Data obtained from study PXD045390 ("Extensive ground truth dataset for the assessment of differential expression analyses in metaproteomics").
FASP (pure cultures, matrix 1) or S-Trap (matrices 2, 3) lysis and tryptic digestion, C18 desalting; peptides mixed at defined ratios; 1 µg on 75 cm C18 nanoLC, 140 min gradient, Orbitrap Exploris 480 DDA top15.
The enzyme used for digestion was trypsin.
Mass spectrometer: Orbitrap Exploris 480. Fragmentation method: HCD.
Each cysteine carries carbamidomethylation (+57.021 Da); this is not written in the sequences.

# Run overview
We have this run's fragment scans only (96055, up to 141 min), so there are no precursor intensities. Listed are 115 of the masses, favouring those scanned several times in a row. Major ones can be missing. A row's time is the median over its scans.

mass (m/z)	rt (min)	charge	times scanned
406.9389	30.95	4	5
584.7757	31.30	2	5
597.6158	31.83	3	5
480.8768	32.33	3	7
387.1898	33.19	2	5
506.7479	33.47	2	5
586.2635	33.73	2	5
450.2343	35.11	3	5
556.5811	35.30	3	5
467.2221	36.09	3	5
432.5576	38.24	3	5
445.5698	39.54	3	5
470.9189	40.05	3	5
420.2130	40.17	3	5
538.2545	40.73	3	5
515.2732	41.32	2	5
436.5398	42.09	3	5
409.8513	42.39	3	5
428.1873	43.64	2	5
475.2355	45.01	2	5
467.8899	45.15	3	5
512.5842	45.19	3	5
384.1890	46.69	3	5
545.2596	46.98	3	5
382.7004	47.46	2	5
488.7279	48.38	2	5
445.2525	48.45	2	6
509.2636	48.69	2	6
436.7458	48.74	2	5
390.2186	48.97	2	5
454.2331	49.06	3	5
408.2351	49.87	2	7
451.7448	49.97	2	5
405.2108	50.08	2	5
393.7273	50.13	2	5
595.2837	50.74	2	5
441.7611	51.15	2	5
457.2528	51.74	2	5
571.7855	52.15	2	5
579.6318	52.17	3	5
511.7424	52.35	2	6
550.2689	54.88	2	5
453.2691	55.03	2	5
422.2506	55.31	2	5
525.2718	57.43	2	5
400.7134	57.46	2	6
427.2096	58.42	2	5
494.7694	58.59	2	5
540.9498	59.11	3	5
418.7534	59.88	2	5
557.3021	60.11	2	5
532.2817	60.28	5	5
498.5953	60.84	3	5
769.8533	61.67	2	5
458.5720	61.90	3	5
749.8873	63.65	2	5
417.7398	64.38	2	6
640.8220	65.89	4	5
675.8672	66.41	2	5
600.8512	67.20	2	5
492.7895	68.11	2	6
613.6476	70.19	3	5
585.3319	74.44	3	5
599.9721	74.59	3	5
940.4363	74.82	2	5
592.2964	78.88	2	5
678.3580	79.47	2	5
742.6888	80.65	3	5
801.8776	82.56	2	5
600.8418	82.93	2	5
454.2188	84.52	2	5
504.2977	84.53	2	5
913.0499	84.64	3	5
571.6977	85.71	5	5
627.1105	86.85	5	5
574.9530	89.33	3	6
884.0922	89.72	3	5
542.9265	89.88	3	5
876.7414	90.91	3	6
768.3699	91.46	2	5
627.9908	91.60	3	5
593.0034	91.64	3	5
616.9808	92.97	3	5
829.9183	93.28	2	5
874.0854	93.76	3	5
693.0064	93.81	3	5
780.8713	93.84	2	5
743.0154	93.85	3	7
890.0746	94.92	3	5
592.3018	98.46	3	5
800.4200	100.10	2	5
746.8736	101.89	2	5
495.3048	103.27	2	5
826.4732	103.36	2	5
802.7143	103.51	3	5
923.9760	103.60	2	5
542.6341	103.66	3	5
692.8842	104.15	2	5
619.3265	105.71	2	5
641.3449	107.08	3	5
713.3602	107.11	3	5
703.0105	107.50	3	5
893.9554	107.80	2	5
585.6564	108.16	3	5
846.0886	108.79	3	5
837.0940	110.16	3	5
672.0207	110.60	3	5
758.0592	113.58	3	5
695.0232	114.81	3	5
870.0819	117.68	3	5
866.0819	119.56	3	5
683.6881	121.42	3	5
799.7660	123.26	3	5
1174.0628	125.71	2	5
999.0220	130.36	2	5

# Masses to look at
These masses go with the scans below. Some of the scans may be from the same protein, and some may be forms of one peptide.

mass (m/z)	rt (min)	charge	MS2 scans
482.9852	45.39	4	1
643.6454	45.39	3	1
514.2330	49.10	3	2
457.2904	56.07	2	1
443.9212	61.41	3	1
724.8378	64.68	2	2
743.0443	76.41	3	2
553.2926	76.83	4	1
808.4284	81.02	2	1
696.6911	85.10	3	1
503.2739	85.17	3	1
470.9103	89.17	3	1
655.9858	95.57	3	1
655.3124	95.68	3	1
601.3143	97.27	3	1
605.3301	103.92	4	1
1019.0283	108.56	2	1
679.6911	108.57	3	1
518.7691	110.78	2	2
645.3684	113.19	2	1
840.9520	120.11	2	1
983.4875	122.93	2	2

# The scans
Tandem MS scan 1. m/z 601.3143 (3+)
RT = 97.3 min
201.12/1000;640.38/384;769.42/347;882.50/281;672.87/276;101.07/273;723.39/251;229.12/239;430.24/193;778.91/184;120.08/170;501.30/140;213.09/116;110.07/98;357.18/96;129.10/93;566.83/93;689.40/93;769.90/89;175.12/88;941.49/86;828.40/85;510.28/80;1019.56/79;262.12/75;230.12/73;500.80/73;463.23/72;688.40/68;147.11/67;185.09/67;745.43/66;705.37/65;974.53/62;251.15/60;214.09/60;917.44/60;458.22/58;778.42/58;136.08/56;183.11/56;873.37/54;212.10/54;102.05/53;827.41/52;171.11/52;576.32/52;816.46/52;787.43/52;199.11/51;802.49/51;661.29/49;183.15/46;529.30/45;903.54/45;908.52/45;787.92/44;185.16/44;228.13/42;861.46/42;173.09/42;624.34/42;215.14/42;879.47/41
Peak annotations: 175.12 is y1; 430.24 is y4; 640.38 is y6; 769.42 is y7; 882.50 is y8; 1019.56 is y9; 510.28 is y9^2; 566.83 is y10^2; 624.34 is y11^2; 672.87 is y12^2; 723.39 is y13^2; 229.12 is b2; 357.18 is b3; 458.22 is b4; 778.42 is y14-H2O^2; 769.90 is b14-H2O^2; 201.12 is a2; 171.11 is int TP-CO; 185.09 is int PS; 199.11 is int TP; 212.10 is int QT-H2O; 213.09 is int PD; 230.12 is int QT; 251.15 is int LH; 463.23 is int PDLH; 576.32 is int PDLHI; 101.07 is imm Q; 102.05 is imm E; 110.07 is imm H
Candidate: DLQTPDLHIEPLPSAR 0.90

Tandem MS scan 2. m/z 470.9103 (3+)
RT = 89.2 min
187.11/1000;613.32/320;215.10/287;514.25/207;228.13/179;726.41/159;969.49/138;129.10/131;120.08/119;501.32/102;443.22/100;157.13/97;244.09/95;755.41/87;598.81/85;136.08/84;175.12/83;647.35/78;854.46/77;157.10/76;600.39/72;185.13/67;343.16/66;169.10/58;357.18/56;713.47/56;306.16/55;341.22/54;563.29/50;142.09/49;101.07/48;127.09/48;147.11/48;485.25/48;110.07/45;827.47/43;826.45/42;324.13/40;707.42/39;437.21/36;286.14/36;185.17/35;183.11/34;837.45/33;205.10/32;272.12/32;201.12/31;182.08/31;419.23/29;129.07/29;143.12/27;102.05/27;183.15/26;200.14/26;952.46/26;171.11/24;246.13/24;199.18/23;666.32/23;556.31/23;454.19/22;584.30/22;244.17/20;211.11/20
Peak annotations: 175.12 is y1; 306.16 is y2; 443.22 is y3; 514.25 is y4; 613.32 is y5; 726.41 is y6; 854.46 is y7; 969.49 is y8; 485.25 is y8^2; 563.29 is y10^2; 598.81 is y11^2; 215.10 is b2; 286.14 is b3; 343.16 is b4; 837.45 is y7-NH3; 419.23 is y7-NH3^2; 952.46 is y8-NH3; 187.11 is a2; 129.07 is int AG; 129.10 is int GV-CO; 143.12 is int VA-CO; 157.10 is int GV; 171.11 is int VA; 228.13 is int VAG; 244.09 is int DQ; 272.12 is int GVD; 341.22 is int QIV; 357.18 is int DQI; 101.07 is imm Q; 110.07 is imm H
Candidate: DVAGVDQIVAHMR 0.99

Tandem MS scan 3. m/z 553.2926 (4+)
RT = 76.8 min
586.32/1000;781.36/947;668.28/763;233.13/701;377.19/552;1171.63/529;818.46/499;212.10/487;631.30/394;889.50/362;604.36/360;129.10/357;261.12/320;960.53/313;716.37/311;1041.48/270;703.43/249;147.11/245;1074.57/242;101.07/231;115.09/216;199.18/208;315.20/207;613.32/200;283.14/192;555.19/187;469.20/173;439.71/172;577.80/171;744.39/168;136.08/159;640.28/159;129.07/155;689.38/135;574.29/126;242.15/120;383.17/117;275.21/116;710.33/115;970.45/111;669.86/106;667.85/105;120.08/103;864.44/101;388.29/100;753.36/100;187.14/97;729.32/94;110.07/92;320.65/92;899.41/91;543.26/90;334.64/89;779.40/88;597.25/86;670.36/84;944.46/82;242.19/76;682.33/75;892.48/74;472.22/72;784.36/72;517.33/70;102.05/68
Peak annotations: 147.11 is y1; 315.20 is y3; 574.29 is y6; 631.30 is y7; 744.39 is y8; 944.46 is b9; 577.80 is b11^2; 613.32 is b12^2; 669.86 is b13^2; 129.10 is y1-H2O; 199.18 is a2; 101.07 is imm Q; 102.05 is imm E; 110.07 is imm H
Candidate: LLGHDAAEHPLALQLGGSDPAK 0.90
Probably co-isolated: AGECHLIPYPNAADVSELKK, charge 4, m/z 553.78; its peaks: 129.07 is b2; 275.21 is y2; 388.29 is y3; 517.33 is y4; 555.19 is b5; 604.36 is y5; 668.28 is b6; 703.43 is y6; 781.36 is b7; 818.46 is y7; 889.50 is y8; 960.53 is y9; 1041.48 is b9; 1171.63 is y11

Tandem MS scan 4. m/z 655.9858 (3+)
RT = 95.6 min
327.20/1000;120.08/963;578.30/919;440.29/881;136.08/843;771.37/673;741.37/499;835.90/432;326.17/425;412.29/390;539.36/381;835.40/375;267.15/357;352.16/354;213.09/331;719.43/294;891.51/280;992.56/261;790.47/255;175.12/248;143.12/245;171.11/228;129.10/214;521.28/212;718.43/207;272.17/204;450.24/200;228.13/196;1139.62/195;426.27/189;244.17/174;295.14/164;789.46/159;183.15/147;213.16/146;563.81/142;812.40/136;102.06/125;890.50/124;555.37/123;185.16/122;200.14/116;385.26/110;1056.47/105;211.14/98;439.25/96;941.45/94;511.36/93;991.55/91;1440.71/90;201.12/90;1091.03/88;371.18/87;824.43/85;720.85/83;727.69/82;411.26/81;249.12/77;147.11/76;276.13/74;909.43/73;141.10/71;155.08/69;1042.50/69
Peak annotations: 175.12 is y1; 771.37 is y13^2; 835.40 is y15^2; 295.14 is b2; 352.16 is b3; 1042.50 is y8-H2O; 267.15 is a2; 276.13 is int FGA; 102.06 is imm E; 120.08 is imm F; 835.90 is y15^2 isotope
Candidate: FFGAPASEPDWEALRDR isolated at M+2 0.60; else another sequence or form 0.40

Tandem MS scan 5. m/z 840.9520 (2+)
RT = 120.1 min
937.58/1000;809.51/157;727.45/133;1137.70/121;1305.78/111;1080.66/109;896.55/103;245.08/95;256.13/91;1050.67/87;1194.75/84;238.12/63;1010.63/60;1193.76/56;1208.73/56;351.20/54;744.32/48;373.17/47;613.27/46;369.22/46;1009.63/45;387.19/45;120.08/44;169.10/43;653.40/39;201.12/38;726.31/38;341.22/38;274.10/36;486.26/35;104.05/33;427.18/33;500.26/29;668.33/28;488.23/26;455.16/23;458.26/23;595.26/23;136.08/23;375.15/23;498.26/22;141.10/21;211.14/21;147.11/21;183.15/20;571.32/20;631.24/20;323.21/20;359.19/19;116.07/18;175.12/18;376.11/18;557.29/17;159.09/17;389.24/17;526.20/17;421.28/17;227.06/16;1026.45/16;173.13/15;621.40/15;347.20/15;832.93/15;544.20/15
Peak annotations: 175.12 is y1; 347.20 is y3; 727.45 is y7; 937.58 is y9; 1050.67 is y10; 1137.70 is y11; 1208.73 is y12; 1305.78 is y13; 653.40 is y13^2; 245.08 is b2; 376.11 is b3; 544.20 is b5; 631.24 is b6; 744.32 is b7; 227.06 is b2-H2O; 455.16 is b4-H2O; 526.20 is b5-H2O; 726.31 is b7-H2O; 141.10 is int PA-CO; 169.10 is int PA; 183.15 is int LP-CO; 211.14 is int LP; 238.12 is int PAS-H2O; 256.13 is int PAS; 369.22 is int PASL; 421.28 is int LPLP; 104.05 is imm M
Candidate: EDMPASLPLPAVLTAR 0.99
Probably co-isolated: VTGDIIALSPPLIIEK, charge 2, m/z 840.00; its peaks: 147.11 is y1; 201.12 is b2; 373.17 is b4; 389.24 is y3; 486.26 is b5; 809.51 is y7; 896.55 is y8; 1009.63 is y9; 1080.66 is y10

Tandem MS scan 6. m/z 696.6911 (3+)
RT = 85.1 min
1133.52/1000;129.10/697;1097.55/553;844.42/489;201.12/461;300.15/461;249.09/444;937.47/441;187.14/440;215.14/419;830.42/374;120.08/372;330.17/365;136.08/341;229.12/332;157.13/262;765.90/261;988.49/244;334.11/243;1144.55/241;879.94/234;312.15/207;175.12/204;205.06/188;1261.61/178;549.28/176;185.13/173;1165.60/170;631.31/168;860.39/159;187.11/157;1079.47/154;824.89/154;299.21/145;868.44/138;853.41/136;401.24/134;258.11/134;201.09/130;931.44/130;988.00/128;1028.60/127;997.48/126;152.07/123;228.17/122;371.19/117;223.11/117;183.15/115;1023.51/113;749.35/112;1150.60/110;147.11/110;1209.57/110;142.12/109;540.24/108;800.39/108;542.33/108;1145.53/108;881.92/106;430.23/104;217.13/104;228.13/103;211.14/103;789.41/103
Peak annotations: 175.12 is y1; 749.35 is y6; 1133.52 is y9; 1261.61 is y10; 631.31 is y10^2; 765.90 is y13^2; 830.42 is y14^2; 937.47 is y16^2; 988.00 is y17^2; 215.14 is b2; 330.17 is b3; 312.15 is b3-H2O; 187.14 is a2
Candidate: LTDVEGLVKPTWQETSER 0.99
Probably co-isolated: AIDAGLAYVTEDR, charge 2, m/z 697.35; its peaks: 185.13 is b2; 300.15 is b3; 371.19 is b4; 853.41 is y7; 1023.51 is y9; 1209.57 is y11

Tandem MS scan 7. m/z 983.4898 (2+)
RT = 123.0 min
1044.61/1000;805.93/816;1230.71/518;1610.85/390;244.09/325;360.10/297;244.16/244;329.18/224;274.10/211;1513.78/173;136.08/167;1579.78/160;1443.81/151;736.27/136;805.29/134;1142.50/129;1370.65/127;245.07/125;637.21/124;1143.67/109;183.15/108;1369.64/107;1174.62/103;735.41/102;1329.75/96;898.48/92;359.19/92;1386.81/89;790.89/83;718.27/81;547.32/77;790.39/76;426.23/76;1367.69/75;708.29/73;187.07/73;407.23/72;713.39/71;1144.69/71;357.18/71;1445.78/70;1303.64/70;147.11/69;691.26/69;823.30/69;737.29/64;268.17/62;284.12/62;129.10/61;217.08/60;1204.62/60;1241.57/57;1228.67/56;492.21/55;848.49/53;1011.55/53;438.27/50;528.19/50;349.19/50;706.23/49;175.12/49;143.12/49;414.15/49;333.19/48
Peak annotations: 147.11 is y1; 547.32 is y4; 735.41 is y6; 848.49 is y7; 1044.61 is y9; 1143.67 is y10; 1230.71 is y11; 1329.75 is y12; 1386.81 is y13; 1443.81 is y14; 245.07 is b2; 360.10 is b3; 637.21 is b6; 736.27 is b7; 823.30 is b8; 129.10 is y1-H2O; 718.27 is b7-H2O; 805.29 is b8-H2O; 217.08 is a2; 136.08 is imm Y
Candidate: DEDYGGVSVPVISTWTLK 0.99
Probably co-isolated: GEGLPPLEYITSVGFYPK, charge 2, m/z 984.01; its peaks: 187.07 is b2; 244.09 is b3; 244.16 is y2; 357.18 is b4; 407.23 is y3; 1011.55 is y9; 1174.62 is y10; 1610.85 is y14

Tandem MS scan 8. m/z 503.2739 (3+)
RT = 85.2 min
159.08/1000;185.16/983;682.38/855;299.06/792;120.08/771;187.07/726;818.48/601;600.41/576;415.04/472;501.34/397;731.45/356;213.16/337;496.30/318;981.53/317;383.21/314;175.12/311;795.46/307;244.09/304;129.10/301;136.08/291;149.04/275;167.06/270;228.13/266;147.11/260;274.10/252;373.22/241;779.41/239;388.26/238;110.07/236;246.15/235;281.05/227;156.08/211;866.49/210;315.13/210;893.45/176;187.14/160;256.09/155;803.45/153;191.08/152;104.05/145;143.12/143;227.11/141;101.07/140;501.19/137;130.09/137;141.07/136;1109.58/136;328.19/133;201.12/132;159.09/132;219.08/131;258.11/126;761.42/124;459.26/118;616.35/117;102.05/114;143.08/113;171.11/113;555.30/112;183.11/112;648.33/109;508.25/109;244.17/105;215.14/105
Peak annotations: 175.12 is y1; 246.15 is y2; 383.21 is y3; 496.30 is y4; 682.38 is y5; 795.46 is y6; 866.49 is y7; 981.53 is y8; 1109.58 is y10; 555.30 is y10^2; 648.33 is y12^2; 213.16 is b2; 328.19 is b3; 185.16 is a2; 244.09 is int DAG; 258.11 is int ADA; 315.13 is int DAGA; 110.07 is imm H; 159.09 is imm W
Candidate: VLDAGADAIWIHAR 0.99

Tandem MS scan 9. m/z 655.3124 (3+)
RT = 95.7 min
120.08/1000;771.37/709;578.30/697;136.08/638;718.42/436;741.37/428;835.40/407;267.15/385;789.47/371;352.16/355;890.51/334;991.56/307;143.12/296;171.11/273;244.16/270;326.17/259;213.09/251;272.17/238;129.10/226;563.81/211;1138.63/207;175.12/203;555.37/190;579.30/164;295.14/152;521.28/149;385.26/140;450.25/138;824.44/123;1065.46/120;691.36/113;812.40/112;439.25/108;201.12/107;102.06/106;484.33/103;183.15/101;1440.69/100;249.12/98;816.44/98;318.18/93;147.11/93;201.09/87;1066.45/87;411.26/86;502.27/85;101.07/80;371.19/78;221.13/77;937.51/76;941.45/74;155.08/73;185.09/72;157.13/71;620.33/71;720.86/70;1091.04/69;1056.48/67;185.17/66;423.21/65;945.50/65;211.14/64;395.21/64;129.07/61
Peak annotations: 175.12 is y1; 945.50 is y7; 771.37 is y13^2; 835.40 is y15^2; 295.14 is b2; 352.16 is b3; 267.15 is a2; 102.06 is imm E; 120.08 is imm F
Candidate: FFGAPASEPDWEALRDR 0.90
Probably co-isolated: AVFTTAYAVIPR, charge 2, m/z 654.87; its peaks: 171.11 is b2; 272.17 is y2; 318.18 is b3; 385.26 is y3; 484.33 is y4; 718.42 is y6; 789.47 is y7; 890.51 is y8; 991.56 is y9; 1138.63 is y10

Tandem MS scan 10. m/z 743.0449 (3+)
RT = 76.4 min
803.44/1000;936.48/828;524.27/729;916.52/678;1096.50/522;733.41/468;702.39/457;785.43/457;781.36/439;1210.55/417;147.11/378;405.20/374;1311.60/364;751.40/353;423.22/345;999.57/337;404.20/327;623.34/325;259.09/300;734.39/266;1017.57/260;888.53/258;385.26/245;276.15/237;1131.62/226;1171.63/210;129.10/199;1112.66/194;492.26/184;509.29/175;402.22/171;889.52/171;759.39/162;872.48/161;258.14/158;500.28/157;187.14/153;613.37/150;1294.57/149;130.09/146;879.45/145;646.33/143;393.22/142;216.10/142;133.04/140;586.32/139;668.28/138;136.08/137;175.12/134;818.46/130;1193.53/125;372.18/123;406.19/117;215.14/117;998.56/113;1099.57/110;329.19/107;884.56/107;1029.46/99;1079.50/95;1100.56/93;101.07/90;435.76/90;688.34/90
Peak annotations: nothing assigned
Candidate: unassigned

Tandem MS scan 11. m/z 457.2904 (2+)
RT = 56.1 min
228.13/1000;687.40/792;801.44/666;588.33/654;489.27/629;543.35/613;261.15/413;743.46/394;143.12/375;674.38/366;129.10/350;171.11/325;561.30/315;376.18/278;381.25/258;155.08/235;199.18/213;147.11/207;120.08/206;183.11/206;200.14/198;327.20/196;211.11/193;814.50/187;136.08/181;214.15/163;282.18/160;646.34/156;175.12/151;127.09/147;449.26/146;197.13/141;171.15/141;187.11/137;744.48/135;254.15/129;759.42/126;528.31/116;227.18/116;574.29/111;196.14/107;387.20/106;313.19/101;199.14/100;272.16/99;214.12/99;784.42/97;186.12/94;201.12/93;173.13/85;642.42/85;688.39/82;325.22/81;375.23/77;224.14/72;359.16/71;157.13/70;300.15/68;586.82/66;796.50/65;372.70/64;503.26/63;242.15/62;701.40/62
Peak annotations: 147.11 is y1; 543.35 is y5; 642.42 is y6; 743.46 is y7; 814.50 is y8; 171.11 is b2; 272.16 is b3; 129.10 is y1-H2O; 796.50 is y8-H2O; 254.15 is b3-H2O; 143.12 is a2
Candidate: VATVPVTVK 0.99

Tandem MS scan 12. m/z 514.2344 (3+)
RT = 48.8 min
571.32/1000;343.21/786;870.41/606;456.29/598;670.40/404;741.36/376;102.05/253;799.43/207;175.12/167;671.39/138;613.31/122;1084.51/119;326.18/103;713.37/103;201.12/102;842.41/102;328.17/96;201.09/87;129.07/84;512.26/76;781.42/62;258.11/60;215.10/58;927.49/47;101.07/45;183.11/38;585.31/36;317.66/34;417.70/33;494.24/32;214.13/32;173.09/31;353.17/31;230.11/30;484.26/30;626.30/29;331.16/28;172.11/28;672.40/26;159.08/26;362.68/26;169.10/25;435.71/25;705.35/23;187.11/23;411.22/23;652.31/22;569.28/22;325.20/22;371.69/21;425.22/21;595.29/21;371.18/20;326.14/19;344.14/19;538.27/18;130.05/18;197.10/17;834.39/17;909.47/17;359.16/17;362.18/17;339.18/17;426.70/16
Peak annotations: nothing assigned
Candidate: unassigned
Some peaks fit a peptide that may have been co-isolated: GRNPSTGAEVDIPAR, charge 3, m/z 513.93; its peaks: 175.12 is y1; 214.13 is b2; 328.17 is b3; 343.21 is y3; 425.22 is b4; 456.29 is y4; 512.26 is b5; 571.32 is y5; 613.31 is b6; 741.36 is b8; 799.43 is y7; 870.41 is b9; 927.49 is y9; 1084.51 is b11

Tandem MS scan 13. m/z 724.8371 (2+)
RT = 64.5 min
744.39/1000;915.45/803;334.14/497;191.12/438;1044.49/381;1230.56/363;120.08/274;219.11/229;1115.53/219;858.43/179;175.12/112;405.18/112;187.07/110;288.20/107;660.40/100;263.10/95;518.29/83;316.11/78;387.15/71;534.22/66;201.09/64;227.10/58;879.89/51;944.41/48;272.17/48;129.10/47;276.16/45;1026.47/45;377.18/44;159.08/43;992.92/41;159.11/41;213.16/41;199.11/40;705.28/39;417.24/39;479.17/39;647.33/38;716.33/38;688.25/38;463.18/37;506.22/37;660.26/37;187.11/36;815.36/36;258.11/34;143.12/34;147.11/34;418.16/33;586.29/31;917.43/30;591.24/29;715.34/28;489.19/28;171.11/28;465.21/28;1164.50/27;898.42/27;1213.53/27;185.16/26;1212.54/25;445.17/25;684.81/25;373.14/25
Peak annotations: 175.12 is y1; 288.20 is y2; 417.24 is y3; 518.29 is y4; 647.33 is y5; 744.39 is y6; 858.43 is y7; 915.45 is y8; 1044.49 is y9; 1115.53 is y10; 1230.56 is y11; 219.11 is b2; 334.14 is b3; 405.18 is b4; 534.22 is b5; 591.24 is b6; 705.28 is b7; 898.42 is y8-NH3; 1026.47 is y9-H2O; 1212.54 is y11-H2O; 1213.53 is y11-NH3; 688.25 is b7-NH3; 191.12 is a2; 377.18 is a4; 506.22 is a5; 159.08 is int DA-CO; 187.07 is int DA; 199.11 is int PE-CO; 201.09 is int AE; 227.10 is int PE; 258.11 is int AEG; 263.10 is int FD; 316.11 is int DAE; 463.18 is int FDAE; 120.08 is imm F
Candidate: AFDAEGNPETEIR 0.99

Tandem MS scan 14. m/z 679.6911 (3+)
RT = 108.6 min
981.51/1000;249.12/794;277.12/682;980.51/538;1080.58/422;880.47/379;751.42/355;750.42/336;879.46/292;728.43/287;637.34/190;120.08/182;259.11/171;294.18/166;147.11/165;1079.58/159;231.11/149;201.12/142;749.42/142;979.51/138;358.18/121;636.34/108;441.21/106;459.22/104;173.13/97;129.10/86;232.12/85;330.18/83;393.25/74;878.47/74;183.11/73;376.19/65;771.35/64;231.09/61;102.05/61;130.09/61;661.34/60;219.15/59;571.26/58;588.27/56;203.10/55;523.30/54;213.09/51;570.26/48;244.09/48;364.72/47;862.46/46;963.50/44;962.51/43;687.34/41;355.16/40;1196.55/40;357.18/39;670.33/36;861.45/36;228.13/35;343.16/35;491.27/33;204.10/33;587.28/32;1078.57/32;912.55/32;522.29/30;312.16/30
Peak annotations: 728.43 is y6; 364.72 is y6^2; 912.55 is y8; 771.35 is b7; 1196.55 is b11; 102.05 is imm E
Candidate: IGVDEQEPEQALPELITR 0.60; else another sequence or form 0.40

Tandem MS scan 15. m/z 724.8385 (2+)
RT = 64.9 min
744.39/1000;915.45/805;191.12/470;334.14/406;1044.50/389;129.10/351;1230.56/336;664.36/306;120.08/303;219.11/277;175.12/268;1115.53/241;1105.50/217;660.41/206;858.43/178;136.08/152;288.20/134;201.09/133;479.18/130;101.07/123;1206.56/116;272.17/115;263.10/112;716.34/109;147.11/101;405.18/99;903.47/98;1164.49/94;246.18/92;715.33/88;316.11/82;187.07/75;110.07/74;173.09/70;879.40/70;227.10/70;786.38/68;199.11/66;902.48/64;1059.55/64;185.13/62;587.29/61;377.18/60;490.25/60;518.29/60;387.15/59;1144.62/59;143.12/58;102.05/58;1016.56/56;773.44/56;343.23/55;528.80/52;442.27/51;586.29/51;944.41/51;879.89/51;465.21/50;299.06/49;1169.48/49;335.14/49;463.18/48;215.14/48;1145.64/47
The same precursor as scan 13 and at about the same time. The peaks in common include scan 13's y2, y4, y6, y7, y8, y9, y10 and y11.
Peak annotations: 175.12 is y1; 288.20 is y2; 518.29 is y4; 744.39 is y6; 858.43 is y7; 915.45 is y8; 1044.50 is y9; 1115.53 is y10; 1230.56 is y11; 219.11 is b2; 334.14 is b3; 405.18 is b4; 191.12 is a2; 377.18 is a4; 173.09 is int AE-CO; 187.07 is int DA; 199.11 is int PE-CO; 201.09 is int AE; 227.10 is int PE; 263.10 is int FD; 316.11 is int DAE; 463.18 is int FDAE; 102.05 is imm E; 120.08 is imm F
Candidate: AFDAEGNPETEIR 0.99

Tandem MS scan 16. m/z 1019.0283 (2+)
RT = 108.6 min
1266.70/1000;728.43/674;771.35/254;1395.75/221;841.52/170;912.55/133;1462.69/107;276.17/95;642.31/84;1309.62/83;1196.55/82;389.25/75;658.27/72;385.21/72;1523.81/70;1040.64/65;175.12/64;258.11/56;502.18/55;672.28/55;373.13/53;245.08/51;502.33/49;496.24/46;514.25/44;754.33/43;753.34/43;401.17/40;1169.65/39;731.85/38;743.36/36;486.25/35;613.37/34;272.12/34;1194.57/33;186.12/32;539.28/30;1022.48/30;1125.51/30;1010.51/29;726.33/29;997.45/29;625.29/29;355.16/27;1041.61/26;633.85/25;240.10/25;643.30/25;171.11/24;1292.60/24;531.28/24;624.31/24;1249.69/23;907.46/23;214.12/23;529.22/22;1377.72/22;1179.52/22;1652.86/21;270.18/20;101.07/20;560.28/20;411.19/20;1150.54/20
Peak annotations: 175.12 is y1; 276.17 is y2; 389.25 is y3; 502.33 is y4; 728.43 is y6; 841.52 is y7; 912.55 is y8; 1169.65 is y10; 1266.70 is y11; 633.85 is y11^2; 1395.75 is y12; 1523.81 is y13; 1652.86 is y14; 171.11 is b2; 270.18 is b3; 385.21 is b4; 514.25 is b5; 642.31 is b6; 771.35 is b7; 997.45 is b9; 1125.51 is b10; 1196.55 is b11; 1309.62 is b12; 613.37 is y5-H2O; 1249.69 is y11-NH3; 1377.72 is y12-H2O; 496.24 is b5-H2O; 624.31 is b6-H2O; 753.34 is b7-H2O; 754.33 is b7-NH3; 1179.52 is b11-NH3; 1292.60 is b12-NH3; 486.25 is a5; 743.36 is a7; 1010.51 is parent-NH3^2; 240.10 is int EQ-H2O; 245.08 is int DE; 258.11 is int EQ; 272.12 is int GVD; 355.16 is int QEP; 401.17 is int GVDE; 502.18 is int DEQE; 101.07 is imm Q
Candidate: IGVDEQEPEQALPELITR 0.99

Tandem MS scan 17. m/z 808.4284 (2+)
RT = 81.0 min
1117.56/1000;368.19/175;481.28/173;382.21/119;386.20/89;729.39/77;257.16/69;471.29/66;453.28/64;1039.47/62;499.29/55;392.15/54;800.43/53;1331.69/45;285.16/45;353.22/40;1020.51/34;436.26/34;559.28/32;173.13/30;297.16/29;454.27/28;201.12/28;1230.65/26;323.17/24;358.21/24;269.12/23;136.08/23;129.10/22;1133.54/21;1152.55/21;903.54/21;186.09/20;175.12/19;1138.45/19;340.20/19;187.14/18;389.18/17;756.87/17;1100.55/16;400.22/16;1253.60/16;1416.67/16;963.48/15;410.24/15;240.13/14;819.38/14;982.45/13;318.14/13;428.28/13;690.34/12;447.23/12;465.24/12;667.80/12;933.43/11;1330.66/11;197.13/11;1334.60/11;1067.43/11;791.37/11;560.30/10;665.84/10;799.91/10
Peak annotations: 175.12 is y1; 729.39 is y7; 800.43 is y8; 1020.51 is y10; 1117.56 is y11; 559.28 is y11^2; 1230.65 is y12; 1331.69 is y13; 186.09 is b3; 285.16 is b4; 386.20 is b5; 499.29 is b6; 368.19 is b5-H2O; 481.28 is b6-H2O; 257.16 is a4; 358.21 is a5; 471.29 is a6; 799.91 is parent-NH3^2; 173.13 is int VT-CO; 201.12 is int VT; 240.13 is int APA; 318.14 is int PGY; 389.18 is int PGYA; 136.08 is imm Y
Candidate: AGGVTIPGYAPATGVER 0.99

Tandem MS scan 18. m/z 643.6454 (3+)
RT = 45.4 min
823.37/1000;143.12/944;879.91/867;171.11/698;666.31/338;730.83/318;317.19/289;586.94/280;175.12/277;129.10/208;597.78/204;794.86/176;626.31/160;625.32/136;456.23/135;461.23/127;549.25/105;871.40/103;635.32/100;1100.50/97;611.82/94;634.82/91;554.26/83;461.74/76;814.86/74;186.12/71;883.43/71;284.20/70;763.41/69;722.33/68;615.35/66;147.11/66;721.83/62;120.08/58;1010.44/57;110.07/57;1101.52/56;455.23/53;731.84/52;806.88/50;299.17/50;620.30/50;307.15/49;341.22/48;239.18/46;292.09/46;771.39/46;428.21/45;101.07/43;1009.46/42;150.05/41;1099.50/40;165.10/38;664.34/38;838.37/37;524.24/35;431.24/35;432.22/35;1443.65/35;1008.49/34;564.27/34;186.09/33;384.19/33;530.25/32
Peak annotations: 175.12 is y1; 317.19 is y3; 432.22 is y4; 461.23 is y8^2; 554.26 is y10^2; 597.78 is y11^2; 666.31 is y12^2; 730.83 is y13^2; 794.86 is y14^2; 823.37 is y15^2; 549.25 is y15^3; 879.91 is y16^2; 586.94 is y16^3; 171.11 is b2; 284.20 is b3; 341.22 is b4; 1008.49 is b10; 721.83 is y13-H2O^2; 814.86 is y15-NH3^2; 871.40 is y16-NH3^2; 524.24 is b11-H2O^2; 143.12 is a2; 186.09 is int GQ; 299.17 is int LGQ; 428.21 is int LGQE; 101.07 is imm Q; 110.07 is imm H; 120.08 is imm F; 722.33 is y13-H2O^2 isotope
Candidate: AVLGQEHSGEGRFEDAAR 0.99

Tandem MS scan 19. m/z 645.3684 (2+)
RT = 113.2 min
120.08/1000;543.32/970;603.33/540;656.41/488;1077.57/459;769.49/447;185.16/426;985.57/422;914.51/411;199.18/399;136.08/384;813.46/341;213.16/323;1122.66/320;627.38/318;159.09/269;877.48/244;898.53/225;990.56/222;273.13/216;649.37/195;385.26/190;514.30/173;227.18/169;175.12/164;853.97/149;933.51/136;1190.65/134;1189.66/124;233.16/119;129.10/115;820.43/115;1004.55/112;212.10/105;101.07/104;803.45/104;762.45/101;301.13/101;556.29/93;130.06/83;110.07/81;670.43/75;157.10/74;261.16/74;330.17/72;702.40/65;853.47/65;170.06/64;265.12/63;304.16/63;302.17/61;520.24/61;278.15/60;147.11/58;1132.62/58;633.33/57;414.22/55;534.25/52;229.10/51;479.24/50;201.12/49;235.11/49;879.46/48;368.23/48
Peak annotations: 175.12 is y1; 385.26 is y3; 514.30 is y4; 627.38 is y5; 813.46 is y6; 914.51 is y7; 1077.57 is y8; 1190.65 is y9; 213.16 is b2; 368.23 is y3-NH3; 185.16 is a2; 136.08 is imm Y; 159.09 is imm W
Candidate: VLYTWLEPLR 0.99
Probably co-isolated: VGFSELLPLGTR, charge 2, m/z 644.87; its peaks: 157.10 is b2; 304.16 is b3; 520.24 is b5; 543.32 is y5; 633.33 is b6; 656.41 is y6; 769.49 is y7; 898.53 is y8; 985.57 is y9; 1189.66 is y11

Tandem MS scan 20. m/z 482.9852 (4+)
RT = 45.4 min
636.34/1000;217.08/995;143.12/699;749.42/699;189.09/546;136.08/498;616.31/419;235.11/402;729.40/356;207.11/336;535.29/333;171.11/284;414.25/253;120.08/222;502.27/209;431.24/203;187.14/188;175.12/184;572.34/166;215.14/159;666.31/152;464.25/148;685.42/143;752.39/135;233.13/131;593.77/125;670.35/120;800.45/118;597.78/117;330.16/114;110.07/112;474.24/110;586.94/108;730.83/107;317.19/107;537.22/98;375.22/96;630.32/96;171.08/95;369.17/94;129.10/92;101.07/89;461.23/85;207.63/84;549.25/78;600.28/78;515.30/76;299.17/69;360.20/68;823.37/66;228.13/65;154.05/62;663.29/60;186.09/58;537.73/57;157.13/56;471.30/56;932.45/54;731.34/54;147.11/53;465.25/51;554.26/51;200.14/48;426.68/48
Same neutral mass as scan 18, in a different charge state and at about the same time. The peaks in common include that scan's y8^2, y10^2, y11^2, y12^2, y13^2, y15^2, y15^3 and y16^3.
Peak annotations: 175.12 is y1; 317.19 is y3; 461.23 is y8^2; 554.26 is y10^2; 597.78 is y11^2; 666.31 is y12^2; 730.83 is y13^2; 823.37 is y15^2; 549.25 is y15^3; 586.94 is y16^3; 171.11 is b2; 143.12 is a2; 101.07 is imm Q; 110.07 is imm H; 120.08 is imm F
Candidate: AVLGQEHSGEGRFEDAAR 0.99
Probably co-isolated: SEITAAM(+15.99)VK, charge 2, m/z 483.25; its peaks: 147.11 is y1; 217.08 is b2; 330.16 is b3; 464.25 is y4; 535.29 is y5; 636.34 is y6; 749.42 is y7

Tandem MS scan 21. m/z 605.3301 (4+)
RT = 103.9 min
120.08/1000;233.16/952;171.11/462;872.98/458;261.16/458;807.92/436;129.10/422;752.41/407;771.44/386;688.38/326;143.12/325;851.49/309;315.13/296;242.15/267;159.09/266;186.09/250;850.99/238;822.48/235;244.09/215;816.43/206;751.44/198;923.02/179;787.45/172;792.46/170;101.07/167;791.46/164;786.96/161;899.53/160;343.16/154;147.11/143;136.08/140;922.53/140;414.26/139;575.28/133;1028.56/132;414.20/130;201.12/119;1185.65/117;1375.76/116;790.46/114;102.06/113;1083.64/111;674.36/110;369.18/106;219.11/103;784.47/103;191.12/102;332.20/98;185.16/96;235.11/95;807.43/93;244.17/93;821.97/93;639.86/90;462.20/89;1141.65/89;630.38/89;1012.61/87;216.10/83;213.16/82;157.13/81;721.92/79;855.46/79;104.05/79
Peak annotations: 147.11 is y1; 899.53 is y8; 1028.56 is y9; 1141.65 is y10; 639.86 is y11^2; 1375.76 is y12; 688.38 is y12^2; 752.41 is y14^2; 816.43 is y15^2; 872.98 is y16^2; 922.53 is y17^2; 261.16 is b2; 332.20 is b3; 575.28 is b5; 674.36 is b6; 129.10 is y1-H2O; 807.43 is y15-H2O^2; 807.92 is y15-NH3^2; 233.16 is a2; 185.16 is int VL-CO; 186.09 is int AN; 191.12 is int FA-CO; 213.16 is int VL; 216.10 is int NE-CO; 219.11 is int FA; 242.15 is int LQ; 244.09 is int NE; 315.13 is int ANE; 343.16 is int NEV; 414.20 is int ANEV; 462.20 is int FANE; 101.07 is imm Q; 102.06 is imm E; 120.08 is imm F
Candidate: LFANEVLQGAPHIEDELKGPLK 0.99

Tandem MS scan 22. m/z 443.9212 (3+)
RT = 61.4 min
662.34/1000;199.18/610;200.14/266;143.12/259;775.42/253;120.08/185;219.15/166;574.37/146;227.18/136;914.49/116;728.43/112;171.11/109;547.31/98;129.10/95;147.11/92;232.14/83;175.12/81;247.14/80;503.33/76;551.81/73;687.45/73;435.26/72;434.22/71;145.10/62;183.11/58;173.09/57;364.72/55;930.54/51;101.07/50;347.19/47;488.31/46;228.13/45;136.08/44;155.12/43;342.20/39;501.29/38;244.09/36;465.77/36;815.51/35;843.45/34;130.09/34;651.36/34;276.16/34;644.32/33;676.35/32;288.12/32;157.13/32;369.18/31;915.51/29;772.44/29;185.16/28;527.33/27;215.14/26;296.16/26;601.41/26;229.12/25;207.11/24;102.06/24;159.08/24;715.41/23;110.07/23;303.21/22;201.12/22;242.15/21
Peak annotations: 175.12 is y1; 303.21 is y2; 503.33 is y4; 574.37 is y5; 687.45 is y6; 815.51 is y7; 930.54 is y8; 465.77 is y8^2; 501.29 is y9^2; 551.81 is y10^2; 228.13 is b2; 200.14 is a2; 101.07 is imm Q
Candidate: NLTADQLASLKR 0.98
Probably co-isolated: LIDLSAEK, charge 2, m/z 444.76; its peaks: 147.11 is y1; 227.18 is b2; 276.16 is y2; 342.20 is b3; 347.19 is y3; 434.22 is y4; 547.31 is y5; 662.34 is y6; 775.42 is y7

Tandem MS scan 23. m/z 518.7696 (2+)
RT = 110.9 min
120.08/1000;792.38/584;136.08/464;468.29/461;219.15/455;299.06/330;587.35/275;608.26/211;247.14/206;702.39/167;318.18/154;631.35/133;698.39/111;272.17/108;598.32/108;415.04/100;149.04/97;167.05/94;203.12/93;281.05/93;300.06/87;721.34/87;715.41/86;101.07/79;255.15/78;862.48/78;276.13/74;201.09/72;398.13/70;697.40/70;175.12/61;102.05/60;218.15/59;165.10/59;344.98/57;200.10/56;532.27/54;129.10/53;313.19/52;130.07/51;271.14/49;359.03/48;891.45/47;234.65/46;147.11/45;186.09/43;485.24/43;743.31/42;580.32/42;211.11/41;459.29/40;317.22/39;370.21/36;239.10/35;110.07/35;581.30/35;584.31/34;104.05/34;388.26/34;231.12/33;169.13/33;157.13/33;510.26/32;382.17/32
Peak annotations: nothing assigned
Candidate: none found

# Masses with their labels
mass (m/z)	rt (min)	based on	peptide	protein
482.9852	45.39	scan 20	AVLGQEHSGEGRFEDAAR	TetR family transcriptional regulator (Q1MCX6)
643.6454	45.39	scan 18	AVLGQEHSGEGRFEDAAR	TetR family transcriptional regulator (Q1MCX6)
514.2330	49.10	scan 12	unknown	-
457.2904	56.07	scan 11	VATVPVTVK	dusA
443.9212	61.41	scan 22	NLTADQLASLKR	Conserved hypothetical exported protein (Q1MM45)
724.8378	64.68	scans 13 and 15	AFDAEGNPETEIR	TetR family transcriptional regulator (Q1MCX6)
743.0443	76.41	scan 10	unknown	-
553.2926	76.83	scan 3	LLGHDAAEHPLALQLGGSDPAK	dusA
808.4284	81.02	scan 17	AGGVTIPGYAPATGVER	Conserved hypothetical exported protein (Q1MM45)
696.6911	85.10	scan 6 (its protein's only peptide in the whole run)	LTDVEGLVKPTWQETSER	AAA family ATPase (Q1MJP2) (rests on one peptide)
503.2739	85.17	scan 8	VLDAGADAIWIHAR	dusA
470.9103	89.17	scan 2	DVAGVDQIVAHMR	Conserved hypothetical exported protein (Q1MM45)
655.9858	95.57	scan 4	FFGAPASEPDWEALRDR isolated at M+2 (uncertain)	dusA, if the peptide is right
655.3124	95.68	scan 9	FFGAPASEPDWEALRDR	dusA
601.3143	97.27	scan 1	DLQTPDLHIEPLPSAR	Conserved hypothetical exported protein (Q1MM45)
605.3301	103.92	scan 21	LFANEVLQGAPHIEDELKGPLK	TetR family transcriptional regulator (Q1MCX6)
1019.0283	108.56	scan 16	IGVDEQEPEQALPELITR	dusA
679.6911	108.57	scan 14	IGVDEQEPEQALPELITR (uncertain)	dusA, if the peptide is right
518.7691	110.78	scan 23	unknown	-
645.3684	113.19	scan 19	VLYTWLEPLR	TetR family transcriptional regulator (Q1MCX6)
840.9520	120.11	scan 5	EDMPASLPLPAVLTAR	Conserved hypothetical exported protein (Q1MM45)
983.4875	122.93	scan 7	DEDYGGVSVPVISTWTLK	Conserved hypothetical exported protein (Q1MM45)

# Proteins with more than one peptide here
- Scans 1, 2, 5, 7, 17 and 22: 6 peptides of Conserved hypothetical exported protein (RL0464, Q1MM45, Rhizobium johnstonii). These scans cover residues 25-41, 136-148, 213-230, 273-284 and 327-358 of its 492 residues.
- Scans 3, 8, 9, 11 and 16: 5 peptides of tRNA-dihydrouridine(20/20a) synthase (dusA, Q1MF19, Rhizobium johnstonii). These scans cover residues 52-73, 126-134, 137-168 and 245-261 of its 333 residues. Scans 4 and 14 may belong here too.
- Scans 13, 15, 18, 19, 20 and 21: 4 peptides of TetR family transcriptional regulator (RL3715, Q1MCX6, Rhizobium johnstonii). These scans cover residues 73-95, 114-135 and 182-199 of its 216 residues.